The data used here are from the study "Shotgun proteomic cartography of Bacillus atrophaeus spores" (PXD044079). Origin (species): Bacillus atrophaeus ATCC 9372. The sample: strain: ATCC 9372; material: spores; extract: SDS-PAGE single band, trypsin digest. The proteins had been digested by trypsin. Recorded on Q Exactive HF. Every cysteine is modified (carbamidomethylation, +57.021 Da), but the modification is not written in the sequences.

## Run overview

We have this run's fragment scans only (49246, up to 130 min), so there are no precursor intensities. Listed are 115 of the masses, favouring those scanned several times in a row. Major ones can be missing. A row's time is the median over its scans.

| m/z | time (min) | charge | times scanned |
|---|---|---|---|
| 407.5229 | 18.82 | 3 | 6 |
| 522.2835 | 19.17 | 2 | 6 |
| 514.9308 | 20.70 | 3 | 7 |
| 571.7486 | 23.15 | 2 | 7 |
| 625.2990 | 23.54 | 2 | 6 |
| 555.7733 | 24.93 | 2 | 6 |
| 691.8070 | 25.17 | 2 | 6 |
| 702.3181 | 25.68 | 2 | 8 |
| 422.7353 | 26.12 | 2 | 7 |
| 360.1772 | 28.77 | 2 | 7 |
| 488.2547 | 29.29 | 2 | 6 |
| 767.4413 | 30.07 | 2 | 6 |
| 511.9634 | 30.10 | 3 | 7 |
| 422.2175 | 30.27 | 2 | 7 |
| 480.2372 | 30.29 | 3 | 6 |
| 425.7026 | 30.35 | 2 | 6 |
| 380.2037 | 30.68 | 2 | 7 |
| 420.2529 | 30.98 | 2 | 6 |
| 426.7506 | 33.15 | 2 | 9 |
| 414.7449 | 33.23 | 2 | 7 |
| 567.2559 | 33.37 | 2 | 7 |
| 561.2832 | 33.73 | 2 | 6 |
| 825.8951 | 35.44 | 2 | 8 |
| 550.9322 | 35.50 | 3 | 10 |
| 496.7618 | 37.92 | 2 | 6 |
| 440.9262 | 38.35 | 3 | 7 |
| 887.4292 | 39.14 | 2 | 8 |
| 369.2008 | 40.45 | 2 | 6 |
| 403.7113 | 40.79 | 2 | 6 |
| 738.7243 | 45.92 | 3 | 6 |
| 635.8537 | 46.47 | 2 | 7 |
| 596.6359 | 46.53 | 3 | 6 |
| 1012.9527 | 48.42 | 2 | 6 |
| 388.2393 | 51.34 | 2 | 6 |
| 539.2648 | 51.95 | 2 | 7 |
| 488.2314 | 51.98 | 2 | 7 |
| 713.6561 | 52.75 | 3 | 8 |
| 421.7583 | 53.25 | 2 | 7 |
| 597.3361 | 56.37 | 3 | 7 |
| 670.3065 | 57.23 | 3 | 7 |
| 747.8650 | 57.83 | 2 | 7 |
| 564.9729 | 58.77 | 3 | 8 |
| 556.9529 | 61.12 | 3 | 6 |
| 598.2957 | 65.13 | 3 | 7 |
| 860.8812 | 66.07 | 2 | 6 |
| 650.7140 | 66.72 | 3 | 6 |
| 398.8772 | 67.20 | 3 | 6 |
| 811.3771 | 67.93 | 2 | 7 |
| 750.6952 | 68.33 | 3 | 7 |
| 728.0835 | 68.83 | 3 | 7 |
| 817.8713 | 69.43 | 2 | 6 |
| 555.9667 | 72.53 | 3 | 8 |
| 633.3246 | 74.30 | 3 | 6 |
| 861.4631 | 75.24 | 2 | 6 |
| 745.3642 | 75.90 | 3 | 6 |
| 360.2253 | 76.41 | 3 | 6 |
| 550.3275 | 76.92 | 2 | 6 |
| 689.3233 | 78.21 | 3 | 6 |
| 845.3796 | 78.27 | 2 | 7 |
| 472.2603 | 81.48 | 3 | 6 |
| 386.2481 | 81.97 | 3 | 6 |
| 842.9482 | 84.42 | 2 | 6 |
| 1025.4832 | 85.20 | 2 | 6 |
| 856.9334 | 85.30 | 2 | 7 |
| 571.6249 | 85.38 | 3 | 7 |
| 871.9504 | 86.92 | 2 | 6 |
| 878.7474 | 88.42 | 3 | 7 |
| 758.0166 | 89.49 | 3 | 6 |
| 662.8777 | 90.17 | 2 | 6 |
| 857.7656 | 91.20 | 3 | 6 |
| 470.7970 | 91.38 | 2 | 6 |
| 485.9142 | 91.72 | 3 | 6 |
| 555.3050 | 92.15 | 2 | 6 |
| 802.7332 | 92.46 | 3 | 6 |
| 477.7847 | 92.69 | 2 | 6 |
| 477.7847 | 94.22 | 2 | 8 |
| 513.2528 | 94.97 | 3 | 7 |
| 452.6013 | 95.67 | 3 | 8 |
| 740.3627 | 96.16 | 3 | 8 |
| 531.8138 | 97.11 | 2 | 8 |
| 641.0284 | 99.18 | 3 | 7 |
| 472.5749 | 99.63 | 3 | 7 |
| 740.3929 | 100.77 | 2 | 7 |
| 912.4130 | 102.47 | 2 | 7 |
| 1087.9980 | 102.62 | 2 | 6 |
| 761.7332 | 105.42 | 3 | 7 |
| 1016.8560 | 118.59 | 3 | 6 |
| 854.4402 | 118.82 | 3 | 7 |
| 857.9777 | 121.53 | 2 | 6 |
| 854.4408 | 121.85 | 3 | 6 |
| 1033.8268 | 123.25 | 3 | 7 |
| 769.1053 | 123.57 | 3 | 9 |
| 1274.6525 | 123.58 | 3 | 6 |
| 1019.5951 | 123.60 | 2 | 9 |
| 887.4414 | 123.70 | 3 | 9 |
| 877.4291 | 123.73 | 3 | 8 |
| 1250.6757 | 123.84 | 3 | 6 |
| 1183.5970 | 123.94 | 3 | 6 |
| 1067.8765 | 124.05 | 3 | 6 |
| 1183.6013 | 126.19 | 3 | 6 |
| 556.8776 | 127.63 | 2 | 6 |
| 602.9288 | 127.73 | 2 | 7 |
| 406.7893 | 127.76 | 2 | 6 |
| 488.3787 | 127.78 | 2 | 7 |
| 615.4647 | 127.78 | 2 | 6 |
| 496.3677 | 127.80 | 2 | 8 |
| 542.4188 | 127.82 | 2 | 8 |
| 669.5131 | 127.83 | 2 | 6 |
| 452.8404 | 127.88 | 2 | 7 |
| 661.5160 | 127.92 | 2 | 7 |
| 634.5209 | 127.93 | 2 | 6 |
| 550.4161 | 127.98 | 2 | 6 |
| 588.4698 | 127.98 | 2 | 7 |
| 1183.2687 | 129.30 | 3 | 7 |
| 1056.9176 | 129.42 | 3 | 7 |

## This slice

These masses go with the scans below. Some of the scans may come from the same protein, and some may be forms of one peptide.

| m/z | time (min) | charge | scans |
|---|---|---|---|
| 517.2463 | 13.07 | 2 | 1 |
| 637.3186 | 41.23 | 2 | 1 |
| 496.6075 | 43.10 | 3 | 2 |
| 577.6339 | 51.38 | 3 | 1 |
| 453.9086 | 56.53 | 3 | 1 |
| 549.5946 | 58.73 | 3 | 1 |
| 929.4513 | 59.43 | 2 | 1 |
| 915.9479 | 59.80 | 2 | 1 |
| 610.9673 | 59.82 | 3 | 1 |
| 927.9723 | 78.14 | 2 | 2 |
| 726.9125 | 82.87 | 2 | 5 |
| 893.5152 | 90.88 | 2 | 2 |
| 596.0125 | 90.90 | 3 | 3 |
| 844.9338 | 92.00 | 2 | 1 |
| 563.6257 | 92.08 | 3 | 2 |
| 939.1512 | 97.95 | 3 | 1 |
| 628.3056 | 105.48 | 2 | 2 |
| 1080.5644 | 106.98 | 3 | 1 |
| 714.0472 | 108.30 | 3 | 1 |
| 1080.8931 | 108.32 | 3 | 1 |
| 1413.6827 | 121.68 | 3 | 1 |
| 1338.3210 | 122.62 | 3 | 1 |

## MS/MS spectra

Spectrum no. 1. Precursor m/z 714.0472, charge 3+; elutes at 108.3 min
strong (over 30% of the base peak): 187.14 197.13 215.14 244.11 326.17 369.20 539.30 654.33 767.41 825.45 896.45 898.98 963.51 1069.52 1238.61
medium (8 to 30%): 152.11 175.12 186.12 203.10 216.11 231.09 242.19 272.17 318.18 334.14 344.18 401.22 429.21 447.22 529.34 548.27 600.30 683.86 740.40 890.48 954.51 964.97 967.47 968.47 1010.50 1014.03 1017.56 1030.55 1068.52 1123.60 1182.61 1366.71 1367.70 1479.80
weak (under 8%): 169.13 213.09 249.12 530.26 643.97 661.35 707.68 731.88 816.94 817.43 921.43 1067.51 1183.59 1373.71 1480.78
Peak identities:
y1: 175.12
a2: 187.14
b2-H2O: 197.13
b2: 215.14
internal-IK: 242.19
internal-FGI: 318.18
b3-H2O: 326.17
b3: 344.18
y3: 369.20
internal-EFGI: 447.22
b5-H2O: 530.26
y5: 539.30
b5: 548.27
y6: 654.33
b6: 661.35
y12 2+: 683.86
y13-NH3 2+: 731.88
y13 2+: 740.40
y7: 767.41
y15-NH3 2+: 816.94
y15 2+: 825.45
y16-NH3 2+: 890.48
y16 2+: 898.98
y17-H2O 2+: 954.51
y17 2+: 963.51
y9: 1010.50
y18 2+: 1014.03
b9: 1017.56
y11: 1238.61
y12: 1366.71
y13: 1479.80
What it could be: {"LTEFGIIKDLNEIDGIGHR": "highly likely"}
Source protein: Acetate kinase (ackA, A0ABN3ZCA5)

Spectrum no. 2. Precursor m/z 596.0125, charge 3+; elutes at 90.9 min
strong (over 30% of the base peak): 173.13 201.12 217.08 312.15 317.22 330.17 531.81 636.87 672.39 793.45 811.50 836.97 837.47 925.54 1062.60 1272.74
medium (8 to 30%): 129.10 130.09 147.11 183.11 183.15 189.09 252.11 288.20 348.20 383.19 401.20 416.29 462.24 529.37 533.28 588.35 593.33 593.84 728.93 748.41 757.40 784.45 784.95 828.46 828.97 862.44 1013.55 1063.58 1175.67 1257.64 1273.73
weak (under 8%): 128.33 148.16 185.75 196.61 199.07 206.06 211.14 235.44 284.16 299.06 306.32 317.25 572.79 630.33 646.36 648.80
Peak identities:
y1-H2O: 129.10
y1-NH3: 130.09
y1: 147.11
a2: 173.13
b2-H2O: 183.11
internal-PL-CO: 183.15
internal-SE-CO: 189.09
internal-SE-H2O: 199.07
b2: 201.12
internal-PL: 211.14
internal-SE: 217.08
internal-HN: 252.11
b3-H2O: 312.15
y3: 317.22
b3: 330.17
internal-PLH: 348.20
internal-SELA: 401.20
y4: 416.29
internal-PLHN: 462.24
y5: 529.37
y10 2+: 531.81
y11 2+: 588.35
b6-H2O: 593.33
internal-PLHNPA: 630.33
y12 2+: 636.87
y13 2+: 672.39
y14 2+: 728.93
y15-H2O 2+: 784.45
y15-NH3 2+: 784.95
y15 2+: 793.45
y8: 811.50
y16-NH3 2+: 828.46
y16-NH3 2+ 13C: 828.97
y16 2+: 836.97
y16 2+ 13C: 837.47
y9: 925.54
y10: 1062.60
y11: 1175.67
b12: 1257.64
y12: 1272.74
What it could be: {"ISELAPLHNPANIVGIK": "almost certain"}
Source protein: Acetate kinase (ackA, A0ABN3ZCA5)

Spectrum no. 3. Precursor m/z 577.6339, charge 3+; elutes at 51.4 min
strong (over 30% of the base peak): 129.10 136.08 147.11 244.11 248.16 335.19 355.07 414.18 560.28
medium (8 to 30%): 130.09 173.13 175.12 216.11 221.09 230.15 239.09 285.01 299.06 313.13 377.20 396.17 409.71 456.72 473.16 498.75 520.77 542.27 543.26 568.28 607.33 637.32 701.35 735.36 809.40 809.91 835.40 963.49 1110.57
Peak identities:
y1-H2O: 129.10
y1-NH3: 130.09
imm Y: 136.08
y1: 147.11
a2: 173.13
y3: 377.20
internal-EKYF: 568.28
y10 2+: 637.32
y13 2+: 809.40
y13 2+ 13C: 809.91
y7: 835.40
y8: 963.49
y9: 1110.57
What it could be: {"LSEKYFKEDITTEK": "almost certain"}
Source protein: ABC transporter (Binding lipoprotein) (BATR1942_20555, A0ABM5M4D4)

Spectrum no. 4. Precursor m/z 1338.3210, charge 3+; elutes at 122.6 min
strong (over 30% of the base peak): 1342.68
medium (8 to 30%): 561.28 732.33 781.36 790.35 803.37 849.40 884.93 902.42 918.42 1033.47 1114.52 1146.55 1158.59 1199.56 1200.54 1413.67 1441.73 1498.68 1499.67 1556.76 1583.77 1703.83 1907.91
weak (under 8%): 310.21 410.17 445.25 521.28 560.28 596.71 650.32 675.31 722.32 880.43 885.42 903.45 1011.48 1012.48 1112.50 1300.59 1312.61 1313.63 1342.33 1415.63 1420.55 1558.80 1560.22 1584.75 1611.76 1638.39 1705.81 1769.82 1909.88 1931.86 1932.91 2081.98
Peak identities:
internal-PVI: 310.21
internal-FFD: 410.17
y4: 445.25
y5: 560.28
b4: 561.28
y6: 675.31
y7: 732.33
b6: 790.35
y8: 803.37
b16 2+: 884.93
y9-NH3: 885.42
y9: 902.42
b7: 918.42
y10: 1033.47
b9: 1114.52
y11: 1146.55
b11: 1300.59
y13: 1342.68
b12: 1413.67
y14: 1441.73
y15: 1556.76
b14: 1583.77
y16: 1703.83
y18: 1907.91
b36-H2O 2+: 1909.88
What it could be: {"HFYINDQPVGELGLNAYTAGFFDVPVIMVAGDDQAAR with an M+2 precursor": "highly likely"}
Source protein: D-alanyl-aminopeptidase (BATR1942_04145, A0ABM5LVK0)

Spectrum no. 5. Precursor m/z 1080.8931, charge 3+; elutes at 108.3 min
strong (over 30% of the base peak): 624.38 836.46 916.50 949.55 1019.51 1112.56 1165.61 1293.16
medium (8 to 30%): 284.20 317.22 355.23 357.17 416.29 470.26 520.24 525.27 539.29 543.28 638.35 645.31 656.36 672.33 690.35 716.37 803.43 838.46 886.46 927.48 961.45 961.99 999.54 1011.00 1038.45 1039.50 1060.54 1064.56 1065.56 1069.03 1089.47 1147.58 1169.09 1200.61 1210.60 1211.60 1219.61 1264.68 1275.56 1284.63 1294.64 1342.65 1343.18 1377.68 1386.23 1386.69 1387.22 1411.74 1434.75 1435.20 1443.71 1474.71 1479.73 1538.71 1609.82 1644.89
Peak identities:
b3: 284.20
y3: 317.22
b4: 355.23
internal-GIAD: 357.17
y4: 416.29
b5: 470.26
b6-H2O: 539.29
y6: 624.38
b7-H2O: 638.35
b7: 656.36
b8: 803.43
y8: 836.46
b9-H2O: 886.46
y9: 949.55
y18 2+: 961.99
b10-H2O: 999.54
y19-NH3 2+: 1011.00
y19 2+: 1019.51
y20-NH3 2+: 1060.54
y10: 1064.56
y20 2+: 1069.03
y21 2+: 1112.56
y11: 1165.61
y22 2+: 1169.09
y23-H2O 2+: 1210.60
y23 2+: 1219.61
y12: 1264.68
y24-NH3 2+: 1284.63
y24 2+: 1293.16
b26 2+: 1377.68
y26 2+: 1386.23
y27-NH3 2+: 1435.20
y27 2+: 1443.71
What it could be: {"IGIADSVFTISVN(+0.98)GEKNTEVTDIPDHAVAVK": "highly likely", "IGIADSVFTISVNGEKN(+0.98)TEVTDIPDHAVAVK": "less likely"}
The peaks do not settle the modification site.
Source protein: Acetate kinase (ackA, A0ABN3ZCA5)

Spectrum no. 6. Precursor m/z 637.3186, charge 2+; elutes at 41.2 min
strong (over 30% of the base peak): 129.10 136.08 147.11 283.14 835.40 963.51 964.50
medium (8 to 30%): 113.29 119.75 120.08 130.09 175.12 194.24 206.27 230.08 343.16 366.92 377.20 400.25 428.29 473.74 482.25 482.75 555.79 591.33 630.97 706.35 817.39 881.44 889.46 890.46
Compared with scan 3, this peptide measures about 457.26 Da lighter. Recurring here: that scan's y1, y3, y7 and y8.
Peak identities:
imm F: 120.08
y1-H2O: 129.10
y1-NH3: 130.09
imm Y: 136.08
y1: 147.11
a2: 283.14
y3: 377.20
y8-NH3 2+: 473.74
y8 2+: 482.25
y9 2+: 555.79
y5: 591.33
y6: 706.35
y7-H2O: 817.39
y7: 835.40
y8: 963.51
What it could be: {"YFKEDITTEK": "almost certain"}
Source protein: ABC transporter (Binding lipoprotein) (BATR1942_20555, A0ABM5M4D4)

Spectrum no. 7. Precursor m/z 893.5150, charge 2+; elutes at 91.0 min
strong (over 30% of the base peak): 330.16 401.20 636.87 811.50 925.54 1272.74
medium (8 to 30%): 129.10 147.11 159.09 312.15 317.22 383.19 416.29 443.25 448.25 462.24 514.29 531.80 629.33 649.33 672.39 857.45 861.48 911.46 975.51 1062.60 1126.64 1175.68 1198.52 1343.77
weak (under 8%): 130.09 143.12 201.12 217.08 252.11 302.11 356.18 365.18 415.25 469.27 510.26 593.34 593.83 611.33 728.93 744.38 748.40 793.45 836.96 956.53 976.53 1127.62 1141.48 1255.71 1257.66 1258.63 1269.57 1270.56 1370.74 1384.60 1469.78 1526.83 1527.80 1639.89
The same neutral mass as scan 2, at another charge and at about the same time. Shared peaks include that scan's y10 2+, y11, y12, y12 2+, y13 2+, y14 2+, y15 2+ and y16 2+.
Peak identities:
y1-H2O: 129.10
y1-NH3: 130.09
y1: 147.11
b2: 201.12
internal-SE: 217.08
internal-HN: 252.11
b3-H2O: 312.15
y3: 317.22
b3: 330.16
internal-SELA: 401.20
a4: 415.25
y4: 416.29
b4: 443.25
internal-PLHN: 462.24
b5: 514.29
y10 2+: 531.80
b6: 611.33
b12 2+: 629.33
y12 2+: 636.87
y13 2+: 672.39
y14 2+: 728.93
y15 2+: 793.45
y8: 811.50
y16 2+: 836.96
b8: 861.48
y9: 925.54
b9: 975.51
y10: 1062.60
y11: 1175.68
y12-NH3: 1255.71
b12: 1257.66
y12: 1272.74
y13: 1343.77
b13: 1370.74
b15: 1526.83
b16: 1639.89
What it could be: {"ISELAPLHNPANIVGIK": "almost certain"}
Source protein: Acetate kinase (ackA, A0ABN3ZCA5)

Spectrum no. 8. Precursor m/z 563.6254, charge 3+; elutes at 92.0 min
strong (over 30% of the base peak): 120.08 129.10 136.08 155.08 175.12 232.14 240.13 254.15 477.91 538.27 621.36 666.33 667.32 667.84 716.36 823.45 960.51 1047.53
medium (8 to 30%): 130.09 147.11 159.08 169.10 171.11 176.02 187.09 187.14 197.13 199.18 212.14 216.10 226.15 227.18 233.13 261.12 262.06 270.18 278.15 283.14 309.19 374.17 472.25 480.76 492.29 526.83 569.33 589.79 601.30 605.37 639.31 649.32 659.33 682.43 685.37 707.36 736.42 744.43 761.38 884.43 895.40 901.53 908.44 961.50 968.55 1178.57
Peak identities:
imm F: 120.08
b2: 159.08
y1: 175.12
b3-H2O: 240.13
internal-VPG: 254.15
y8-NH3 2+: 472.25
y13 3+: 477.91
y8 2+: 480.76
y4: 492.29
y10 2+: 589.79
y5: 605.37
y12-NH3 2+: 659.33
y12 2+: 667.84
y13-H2O 2+: 707.36
y13 2+: 716.36
y6: 736.42
y7: 823.45
y8: 960.51
y9: 1047.53
y10: 1178.57
What it could be: {"ASVPGVMSHSMIFAVR": "almost certain"}
Source protein: D-alanyl-aminopeptidase (BATR1942_04145, A0ABM5LVK0)

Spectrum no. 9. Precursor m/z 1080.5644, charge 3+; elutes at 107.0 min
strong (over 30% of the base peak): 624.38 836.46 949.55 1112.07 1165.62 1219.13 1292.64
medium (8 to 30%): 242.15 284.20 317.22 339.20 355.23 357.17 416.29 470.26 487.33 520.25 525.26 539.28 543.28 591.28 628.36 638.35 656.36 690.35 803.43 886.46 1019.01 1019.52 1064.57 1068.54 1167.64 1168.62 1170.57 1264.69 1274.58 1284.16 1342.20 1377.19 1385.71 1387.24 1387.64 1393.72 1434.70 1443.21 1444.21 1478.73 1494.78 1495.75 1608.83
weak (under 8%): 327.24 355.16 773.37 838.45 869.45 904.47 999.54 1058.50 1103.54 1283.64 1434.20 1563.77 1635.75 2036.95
Compared with scan 5, the neutral mass is about 0.99 Da lighter. Shared peaks include scan 5's y3, y4, y6, y8, y9, y10, y11 and y12. Shifted by that mass, divided by the ion's charge: that scan's b26 2+ to 1377.19, y19 2+ to 1019.01, y20 2+ to 1068.54, y21 2+ to 1112.07, y22 2+ to 1168.62.
Peak identities:
internal-GIA: 242.15
b3: 284.20
y3: 317.22
a4: 327.24
b4: 355.23
internal-GIAD: 357.17
y4: 416.29
b5: 470.26
y5: 487.33
internal-PDHAV: 520.25
b6-H2O: 539.28
internal-PDHAVA: 591.28
y6: 624.38
a7: 628.36
b7-H2O: 638.35
b7: 656.36
b8: 803.43
y8: 836.46
b9-H2O: 886.46
b9: 904.47
y9: 949.55
b10-H2O: 999.54
y19 2+: 1019.01
y19 2+ 13C: 1019.52
y10: 1064.57
y20 2+: 1068.54
y21-NH3 2+: 1103.54
y21 2+: 1112.07
y11: 1165.62
y22 2+: 1168.62
y23 2+: 1219.13
y12: 1264.69
y24-H2O 2+: 1283.64
y24-NH3 2+: 1284.16
y24 2+: 1292.64
y25 2+: 1342.20
b26 2+: 1377.19
y26 2+: 1385.71
y13: 1393.72
y27-H2O 2+: 1434.20
y27-NH3 2+: 1434.70
y27 2+: 1443.21
y28 2+: 1478.73
y14: 1494.78
y15: 1608.83
What it could be: {"IGIADSVFTISVNGEKNTEVTDIPDHAVAVK": "almost certain"}
Source protein: Acetate kinase (ackA, A0ABN3ZCA5)

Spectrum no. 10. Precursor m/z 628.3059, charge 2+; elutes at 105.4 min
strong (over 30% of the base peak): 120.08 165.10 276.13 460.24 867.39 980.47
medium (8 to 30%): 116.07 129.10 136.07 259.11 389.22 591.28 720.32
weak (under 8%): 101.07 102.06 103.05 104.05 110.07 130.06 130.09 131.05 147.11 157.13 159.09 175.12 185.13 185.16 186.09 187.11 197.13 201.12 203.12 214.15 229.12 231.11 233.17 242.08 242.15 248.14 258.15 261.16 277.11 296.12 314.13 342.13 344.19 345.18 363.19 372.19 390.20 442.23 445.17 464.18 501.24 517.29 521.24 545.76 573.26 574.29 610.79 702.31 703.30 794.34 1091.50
Peak identities:
imm Q: 101.07
imm E: 102.06
imm M: 104.05
imm F: 120.08
y1-H2O: 129.10
y1-NH3: 130.09
y1: 147.11
internal-QL-CO: 214.15
internal-LF-CO: 233.17
internal-QL: 242.15
a2: 248.14
y2-H2O: 258.15
b2-NH3: 259.11
internal-LF: 261.16
b2: 276.13
internal-PSE-H2O: 296.12
internal-PSE: 314.13
y3-H2O: 345.18
y3: 363.19
b3-NH3: 372.19
b3: 389.22
internal-LFE: 390.20
y4-H2O: 442.23
internal-EMPS: 445.17
y4: 460.24
internal-LFEM: 521.24
y9-H2O 2+: 545.76
y5-H2O: 573.26
y5: 591.28
y6-H2O: 702.31
y6: 720.32
y7: 867.39
What it could be: {"FQLFEMPSEK": "almost certain"}
Source protein: Acetate kinase (ackA, A0ABN3ZCA5)

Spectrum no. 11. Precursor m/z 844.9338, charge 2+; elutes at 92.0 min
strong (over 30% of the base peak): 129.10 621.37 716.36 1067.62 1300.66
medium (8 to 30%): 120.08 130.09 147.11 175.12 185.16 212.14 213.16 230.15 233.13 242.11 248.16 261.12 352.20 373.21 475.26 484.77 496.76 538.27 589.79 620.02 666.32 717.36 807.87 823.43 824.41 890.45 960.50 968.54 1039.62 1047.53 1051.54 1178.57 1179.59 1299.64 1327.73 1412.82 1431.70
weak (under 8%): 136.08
The same neutral mass as scan 8, at another charge and at about the same time. Recurring here: scan 8's y1, y7, y8, y9, y10, y10 2+ and y13 2+.
Peak identities:
imm F: 120.08
y1: 175.12
a3: 230.15
y4-NH3: 475.26
y10 2+: 589.79
y13 2+: 716.36
y7: 823.43
y8: 960.50
y9: 1047.53
y10: 1178.57
y13: 1431.70
What it could be: {"ASVPGVMSHSMIFAVR": "highly likely"}
Source protein: D-alanyl-aminopeptidase (BATR1942_04145, A0ABM5LVK0)

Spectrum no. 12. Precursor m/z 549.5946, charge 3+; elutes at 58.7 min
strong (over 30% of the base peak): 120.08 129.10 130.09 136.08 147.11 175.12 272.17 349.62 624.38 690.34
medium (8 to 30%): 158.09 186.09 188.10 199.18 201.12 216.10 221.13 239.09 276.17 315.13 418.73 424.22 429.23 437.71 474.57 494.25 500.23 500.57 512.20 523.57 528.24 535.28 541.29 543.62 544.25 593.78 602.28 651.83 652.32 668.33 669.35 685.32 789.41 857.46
Peak identities:
y1-H2O: 129.10
y1-NH3: 130.09
y1: 147.11
a2: 188.10
b2: 216.10
internal-VTDI: 429.23
y8 2+: 437.71
y9 2+: 494.25
b5-NH3: 528.24
y11-NH3 2+: 593.78
y11 2+: 602.28
y6: 624.38
y12 2+: 651.83
What it could be: {"NTEVTDIPDHAVAVK + a calcium ion in place of two protons (+37.947 Da) (site open)": "highly likely"}
Source protein: Acetate kinase (ackA, A0ABN3ZCA5)

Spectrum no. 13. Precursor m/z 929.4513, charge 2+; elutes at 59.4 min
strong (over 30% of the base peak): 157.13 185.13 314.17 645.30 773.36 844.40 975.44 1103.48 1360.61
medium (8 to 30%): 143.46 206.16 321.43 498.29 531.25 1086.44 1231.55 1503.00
Peak identities:
a2: 157.13
b2: 185.13
b3: 314.17
b5: 498.29
y4: 531.25
y5: 645.30
y6: 773.36
y7: 844.40
y8: 975.44
y9: 1103.48
y10: 1231.55
y11: 1360.61
What it could be: {"AIELAEQQMAQNQNNR": "almost certain"}
Source protein: SspF (BATR1942_18835, A0ABN3ZF84)

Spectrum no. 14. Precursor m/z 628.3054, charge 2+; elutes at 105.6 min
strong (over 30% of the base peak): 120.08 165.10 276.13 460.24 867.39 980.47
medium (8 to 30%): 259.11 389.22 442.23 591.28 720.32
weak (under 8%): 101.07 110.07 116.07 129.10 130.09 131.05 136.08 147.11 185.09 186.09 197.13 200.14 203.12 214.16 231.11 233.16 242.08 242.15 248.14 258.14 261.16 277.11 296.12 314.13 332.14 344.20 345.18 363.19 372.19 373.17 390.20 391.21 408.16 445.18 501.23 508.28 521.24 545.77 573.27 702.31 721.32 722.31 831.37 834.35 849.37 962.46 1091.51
The same precursor as scan 10 and at about the same time. Shared peaks include scan 10's b2, b3, y1, y3, y4, y5, y6 and y7.
Peak identities:
imm Q: 101.07
imm F: 120.08
y1-H2O: 129.10
y1-NH3: 130.09
y1: 147.11
internal-PS: 185.09
internal-QL-CO: 214.16
internal-LF-CO: 233.16
internal-QL: 242.15
a2: 248.14
y2-H2O: 258.14
b2-NH3: 259.11
internal-LF: 261.16
b2: 276.13
internal-PSE-H2O: 296.12
internal-PSE: 314.13
y3-H2O: 345.18
y3: 363.19
b3-NH3: 372.19
b3: 389.22
internal-LFE: 390.20
internal-FEM: 408.16
y4-H2O: 442.23
internal-EMPS: 445.18
y4: 460.24
internal-LFEM: 521.24
y9-H2O 2+: 545.77
y5-H2O: 573.27
y5: 591.28
y6-H2O: 702.31
y6: 720.32
y7-H2O: 849.37
y7: 867.39
What it could be: {"FQLFEMPSEK": "almost certain"}
Source protein: Acetate kinase (ackA, A0ABN3ZCA5)

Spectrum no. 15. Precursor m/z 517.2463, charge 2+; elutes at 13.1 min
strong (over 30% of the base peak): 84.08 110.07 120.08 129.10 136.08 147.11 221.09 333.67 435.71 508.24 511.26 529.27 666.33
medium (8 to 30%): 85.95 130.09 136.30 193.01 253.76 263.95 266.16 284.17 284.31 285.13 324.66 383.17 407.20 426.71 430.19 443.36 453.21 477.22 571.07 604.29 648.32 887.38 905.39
Peak identities:
imm K-NH3: 84.08
imm H: 110.07
imm F: 120.08
y1-H2O: 129.10
y1-NH3: 130.09
imm Y: 136.08
y1: 147.11
b2: 221.09
y2-H2O: 266.16
y2: 284.17
internal-FH: 285.13
y6-H2O 2+: 324.66
y6 2+: 333.67
internal-HGTS: 383.17
y7 2+: 407.20
y8-H2O 2+: 426.71
y8 2+: 435.71
prec-H2O 2+: 508.24
y5-H2O: 511.26
y5: 529.27
y6-H2O: 648.32
y6: 666.33
b8: 887.38
What it could be: {"YGFHGTSHK": "almost certain"}
Source protein: Acetate kinase (ackA, A0ABN3ZCA5)

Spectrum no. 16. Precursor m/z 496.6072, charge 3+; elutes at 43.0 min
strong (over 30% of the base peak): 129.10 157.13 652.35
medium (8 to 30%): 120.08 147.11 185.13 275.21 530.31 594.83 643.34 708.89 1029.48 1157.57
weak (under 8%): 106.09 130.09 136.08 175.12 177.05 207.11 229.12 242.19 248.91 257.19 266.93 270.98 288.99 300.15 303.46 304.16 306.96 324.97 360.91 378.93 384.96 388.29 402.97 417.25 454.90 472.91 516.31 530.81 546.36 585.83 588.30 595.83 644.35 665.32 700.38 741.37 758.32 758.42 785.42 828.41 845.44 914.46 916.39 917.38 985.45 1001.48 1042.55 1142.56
Peak identities:
y1-H2O: 129.10
y1-NH3: 130.09
y1: 147.11
a2: 157.13
b2: 185.13
internal-LD: 229.12
internal-LK: 242.19
y2: 275.21
b3: 300.15
y3: 388.29
y9 2+: 530.31
y5: 546.36
y10-H2O 2+: 585.83
y10 2+: 594.83
y11-H2O 2+: 643.34
y11 2+: 652.35
y12-NH3 2+: 700.38
y12 2+: 708.89
What it could be: {"ALDELREDGTLKK": "almost certain"}
Source protein: ABC transporter (Binding lipoprotein) (BATR1942_20555, A0ABM5M4D4)

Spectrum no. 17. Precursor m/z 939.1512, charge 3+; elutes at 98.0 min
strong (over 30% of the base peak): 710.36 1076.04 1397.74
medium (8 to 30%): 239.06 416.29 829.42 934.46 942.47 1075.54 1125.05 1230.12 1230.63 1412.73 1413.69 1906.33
Peak identities:
y3: 416.29
b8: 829.42
y18 2+: 1075.54
y18 2+ 13C: 1076.04
y19 2+: 1125.05
y21 2+: 1230.12
y12: 1412.73
What it could be: {"LAGDPIVYEQVAFPFAKDDAHDKIR": "about even"}
Source protein: ABC transporter (Binding lipoprotein) (BATR1942_20555, A0ABM5M4D4), if the peptide is right

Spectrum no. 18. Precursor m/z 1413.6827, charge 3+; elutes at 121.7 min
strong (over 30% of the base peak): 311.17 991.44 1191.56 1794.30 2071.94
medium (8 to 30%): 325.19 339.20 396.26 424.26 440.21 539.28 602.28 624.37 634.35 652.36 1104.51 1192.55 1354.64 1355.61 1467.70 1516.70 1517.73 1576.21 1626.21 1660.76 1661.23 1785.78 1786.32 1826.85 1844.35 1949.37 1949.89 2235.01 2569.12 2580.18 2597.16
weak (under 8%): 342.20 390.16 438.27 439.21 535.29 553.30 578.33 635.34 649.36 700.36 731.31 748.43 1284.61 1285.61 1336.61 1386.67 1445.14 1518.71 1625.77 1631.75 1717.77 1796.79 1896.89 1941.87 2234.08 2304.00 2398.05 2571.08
Peak identities:
internal-PNV: 311.17
internal-LPN: 325.19
internal-PAVA: 339.20
b3: 342.20
internal-PYE: 390.16
internal-VLPN: 424.26
internal-PAVAV: 438.27
y3: 439.21
internal-YLY: 440.21
b5-H2O: 535.29
b5: 553.30
internal-PNVPAV: 578.33
y4: 602.28
a6: 624.37
b6-H2O: 634.35
b6-NH3: 635.34
b6: 652.36
y5: 731.31
y7: 991.44
y8: 1104.51
y9: 1191.56
y10-H2O: 1336.61
y10: 1354.64
b25 2+: 1386.67
y11: 1467.70
y27 2+: 1660.76
y13: 1717.77
y16: 2071.94
y18: 2304.00
y20: 2569.12
What it could be: {"EVLPNVPAVAVFDTAFHQTMPEQSYLYSLPYEYYEK": "highly likely"}
Source protein: Acetate kinase (ackA, A0ABN3ZCA5)

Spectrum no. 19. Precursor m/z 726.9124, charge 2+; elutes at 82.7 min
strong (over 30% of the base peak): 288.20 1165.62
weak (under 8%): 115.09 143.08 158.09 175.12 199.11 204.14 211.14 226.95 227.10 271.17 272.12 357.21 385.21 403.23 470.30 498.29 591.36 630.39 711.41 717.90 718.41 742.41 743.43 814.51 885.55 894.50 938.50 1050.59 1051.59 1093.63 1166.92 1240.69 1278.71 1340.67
Peak identities:
a2: 115.09
b2: 143.08
y1-NH3: 158.09
y1: 175.12
internal-PL: 211.14
y2-NH3: 271.17
b3: 272.12
y2: 288.20
a4: 357.21
b4: 385.21
y3: 403.23
a5: 470.30
b5: 498.29
y10 2+: 591.36
b7: 711.41
y6: 742.41
y8-NH3: 938.50
b10: 1050.59
y9-NH3: 1051.59
b11: 1165.62
b12: 1278.71
What it could be: {"AAELLGRPLEDLR": "almost certain"}
Source protein: Acetate kinase (ackA, A0ABN3ZCA5)

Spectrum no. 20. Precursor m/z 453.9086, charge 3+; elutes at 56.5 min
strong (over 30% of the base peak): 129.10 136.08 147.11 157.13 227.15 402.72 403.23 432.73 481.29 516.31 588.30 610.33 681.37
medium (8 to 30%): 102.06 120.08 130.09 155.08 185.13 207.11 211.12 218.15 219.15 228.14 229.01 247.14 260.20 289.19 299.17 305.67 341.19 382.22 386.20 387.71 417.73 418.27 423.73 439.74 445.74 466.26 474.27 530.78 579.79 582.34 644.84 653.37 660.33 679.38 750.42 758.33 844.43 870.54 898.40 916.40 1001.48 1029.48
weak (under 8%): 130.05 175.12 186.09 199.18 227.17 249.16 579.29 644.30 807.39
Compared with scan 16, this peptide measures about 128.10 Da lighter. Recurring here: that scan's b2 and y1. Moved by the same mass, divided by the ion's charge: scan 16's y3 to 260.20 (y2 here), y5 to 418.27 (y4 here), y9 2+ to 466.26 (y8 2+ here), y10 2+ to 530.78 (y9 2+ here), y11 2+ to 588.30 (y10 2+ here).
Peak identities:
imm E: 102.06
y1-H2O: 129.10
y1-NH3: 130.09
y1: 147.11
a2: 157.13
b2: 185.13
y2: 260.20
b6-NH3 2+: 341.19
y4: 418.27
y8 2+: 466.26
y9 2+: 530.78
y10-H2O 2+: 579.29
y10 2+: 588.30
y11 2+: 644.84
What it could be: {"ALDELREDGTLK": "almost certain"}
Source protein: ABC transporter (Binding lipoprotein) (BATR1942_20555, A0ABM5M4D4)
Further peaks fit a co-eluting peptide: ARPGVEAYLNAAK (3+), giving y2 218.15, b2 228.14, y3 289.19, b4 382.22, y4 403.23, b5 481.29, y5 516.31, b6 610.33, y6 679.38, b7 681.37, y7 750.42, b8 844.43

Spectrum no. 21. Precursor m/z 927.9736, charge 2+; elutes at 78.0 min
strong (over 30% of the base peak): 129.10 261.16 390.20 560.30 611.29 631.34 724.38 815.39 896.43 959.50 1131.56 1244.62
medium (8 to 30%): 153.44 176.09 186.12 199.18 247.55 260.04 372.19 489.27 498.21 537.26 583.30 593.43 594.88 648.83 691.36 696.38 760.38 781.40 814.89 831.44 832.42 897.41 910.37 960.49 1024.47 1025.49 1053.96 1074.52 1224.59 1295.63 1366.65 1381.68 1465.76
Peak identities:
y1-H2O: 129.10
y2-H2O: 186.12
a2: 199.18
y3: 261.16
y4-H2O: 372.19
y4: 390.20
y5: 489.27
internal-ISCH: 498.21
y6: 560.30
a5: 583.30
b5: 611.29
y7: 631.34
y15 2+: 691.36
a6: 696.38
b6: 724.38
b7: 781.40
y17 2+: 814.89
y17 2+ 13C: 815.39
b8: 896.43
y11: 959.50
b10: 1024.47
y12: 1074.52
y13: 1131.56
b12: 1224.59
y14: 1244.62
b13: 1295.63
b14: 1366.65
b15: 1465.76
What it could be: {"LISCHLGN(+0.98)GASIAAVEGGK": "almost certain"}
Source protein: Acetate kinase (ackA, A0ABN3ZCA5)

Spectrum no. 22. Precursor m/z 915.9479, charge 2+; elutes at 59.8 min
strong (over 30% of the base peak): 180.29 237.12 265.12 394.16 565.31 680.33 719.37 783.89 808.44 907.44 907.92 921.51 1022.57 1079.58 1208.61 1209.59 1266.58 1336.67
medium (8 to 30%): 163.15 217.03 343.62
Peak identities:
a2: 237.12
b2: 265.12
b3: 394.16
y5: 565.31
y6: 680.33
y13 2+: 719.37
y14 2+: 783.89
y7: 808.44
prec-NH3 2+: 907.44
y8: 921.51
y9: 1022.57
y10: 1079.58
y11: 1208.61
b11: 1266.58
y12: 1336.67
What it could be: {"TYETQEGTLKDVAYGR": "almost certain"}
Source protein: ABC transporter (Binding lipoprotein) (BATR1942_20555, A0ABM5M4D4)

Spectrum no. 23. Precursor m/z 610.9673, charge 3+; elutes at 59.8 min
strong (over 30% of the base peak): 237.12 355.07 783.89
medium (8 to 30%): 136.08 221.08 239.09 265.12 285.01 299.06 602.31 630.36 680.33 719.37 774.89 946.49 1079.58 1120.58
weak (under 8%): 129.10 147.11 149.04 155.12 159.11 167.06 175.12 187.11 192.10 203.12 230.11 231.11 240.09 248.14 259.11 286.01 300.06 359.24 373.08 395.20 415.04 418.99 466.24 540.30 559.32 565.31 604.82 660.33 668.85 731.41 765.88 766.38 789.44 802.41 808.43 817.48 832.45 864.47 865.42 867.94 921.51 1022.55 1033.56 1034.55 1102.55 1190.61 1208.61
Same neutral mass as scan 22, in a different charge state and at about the same time. Recurring here: scan 22's y6, y7, y8, y9, y10, y11, y13 2+ and y14 2+.
Peak identities:
imm Y: 136.08
y1: 175.12
internal-TQ: 230.11
a2: 237.12
b2: 265.12
y3: 395.20
y4: 466.24
y10 2+: 540.30
y5: 565.31
y11 2+: 604.82
y12-NH3 2+: 660.33
y12 2+: 668.85
y6: 680.33
y13 2+: 719.37
y14-H2O 2+: 774.89
y14 2+: 783.89
y7: 808.43
y15 2+: 865.42
y8: 921.51
y9: 1022.55
y10: 1079.58
y11-H2O: 1190.61
y11: 1208.61
What it could be: {"TYETQEGTLKDVAYGR": "almost certain"}
Source protein: ABC transporter (Binding lipoprotein) (BATR1942_20555, A0ABM5M4D4)
Further peaks fit a co-eluting peptide: QFNTTAAELAR (2+), giving y3 359.24, y5 559.32, y6 630.36, y7 731.41, y8 832.45, y9 946.49

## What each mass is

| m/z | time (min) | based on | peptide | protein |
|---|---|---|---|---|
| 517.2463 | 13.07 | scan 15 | YGFHGTSHK | ackA |
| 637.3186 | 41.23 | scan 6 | YFKEDITTEK | ABC transporter (Binding lipoprotein) (A0ABM5M4D4) |
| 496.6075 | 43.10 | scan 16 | ALDELREDGTLKK | ABC transporter (Binding lipoprotein) (A0ABM5M4D4) |
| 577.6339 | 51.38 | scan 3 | LSEKYFKEDITTEK | ABC transporter (Binding lipoprotein) (A0ABM5M4D4) |
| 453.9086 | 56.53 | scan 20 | ALDELREDGTLK | ABC transporter (Binding lipoprotein) (A0ABM5M4D4) |
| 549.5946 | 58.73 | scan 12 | NTEVTDIPDHAVAVK plus a calcium ion in place of two protons (+37.947 Da), site not determined | ackA |
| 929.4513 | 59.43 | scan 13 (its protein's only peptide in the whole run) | AIELAEQQMAQNQNNR | SspF (A0ABN3ZF84) (rests on one peptide) |
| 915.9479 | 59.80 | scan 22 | TYETQEGTLKDVAYGR | ABC transporter (Binding lipoprotein) (A0ABM5M4D4) |
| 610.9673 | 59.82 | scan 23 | TYETQEGTLKDVAYGR | ABC transporter (Binding lipoprotein) (A0ABM5M4D4) |
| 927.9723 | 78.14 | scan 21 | LISCHLGN(+0.98)GASIAAVEGGK | ackA |
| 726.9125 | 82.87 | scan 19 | AAELLGRPLEDLR | ackA |
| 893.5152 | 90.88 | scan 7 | ISELAPLHNPANIVGIK | ackA |
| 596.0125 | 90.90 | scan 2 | ISELAPLHNPANIVGIK | ackA |
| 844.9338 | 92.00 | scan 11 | ASVPGVMSHSMIFAVR | D-alanyl-aminopeptidase (A0ABM5LVK0) |
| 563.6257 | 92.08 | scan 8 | ASVPGVMSHSMIFAVR | D-alanyl-aminopeptidase (A0ABM5LVK0) |
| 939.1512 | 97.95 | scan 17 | LAGDPIVYEQVAFPFAKDDAHDKIR (uncertain) | ABC transporter (Binding lipoprotein) (A0ABM5M4D4), if the peptide is right |
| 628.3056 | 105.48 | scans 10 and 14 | FQLFEMPSEK | ackA |
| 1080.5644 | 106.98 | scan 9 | IGIADSVFTISVNGEKNTEVTDIPDHAVAVK | ackA |
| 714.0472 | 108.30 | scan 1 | LTEFGIIKDLNEIDGIGHR | ackA |
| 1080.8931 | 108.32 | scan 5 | IGIADSVFTISVN(+0.98)GEKNTEVTDIPDHAVAVK (site uncertain) | ackA |
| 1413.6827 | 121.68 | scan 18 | EVLPNVPAVAVFDTAFHQTMPEQSYLYSLPYEYYEK | ackA |
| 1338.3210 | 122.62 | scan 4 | HFYINDQPVGELGLNAYTAGFFDVPVIMVAGDDQAAR with an M+2 precursor | D-alanyl-aminopeptidase (A0ABM5LVK0) |

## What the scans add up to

- Scans 1, 2, 5, 7, 9, 10, 12, 14, 15, 18, 19 and 21: 9 peptides of Acetate kinase (ackA, A0ABN3ZCA5). These scans cover residues 16-25, 35-65, 71-89, 114-130, 134-169, 175-183 and 189-220 of its 395 residues.
- Scans 3, 6, 16, 20, 22 and 23: 5 peptides of ABC transporter (Binding lipoprotein) (BATR1942_20555, A0ABM5M4D4). These scans cover residues 167-182 and 236-262 of its 264 residues. Scan 17 may belong here too.
- Scans 4, 8 and 11: 2 peptides of D-alanyl-aminopeptidase (BATR1942_04145, A0ABM5LVK0). These scans cover residues 107-159 of its 274 residues.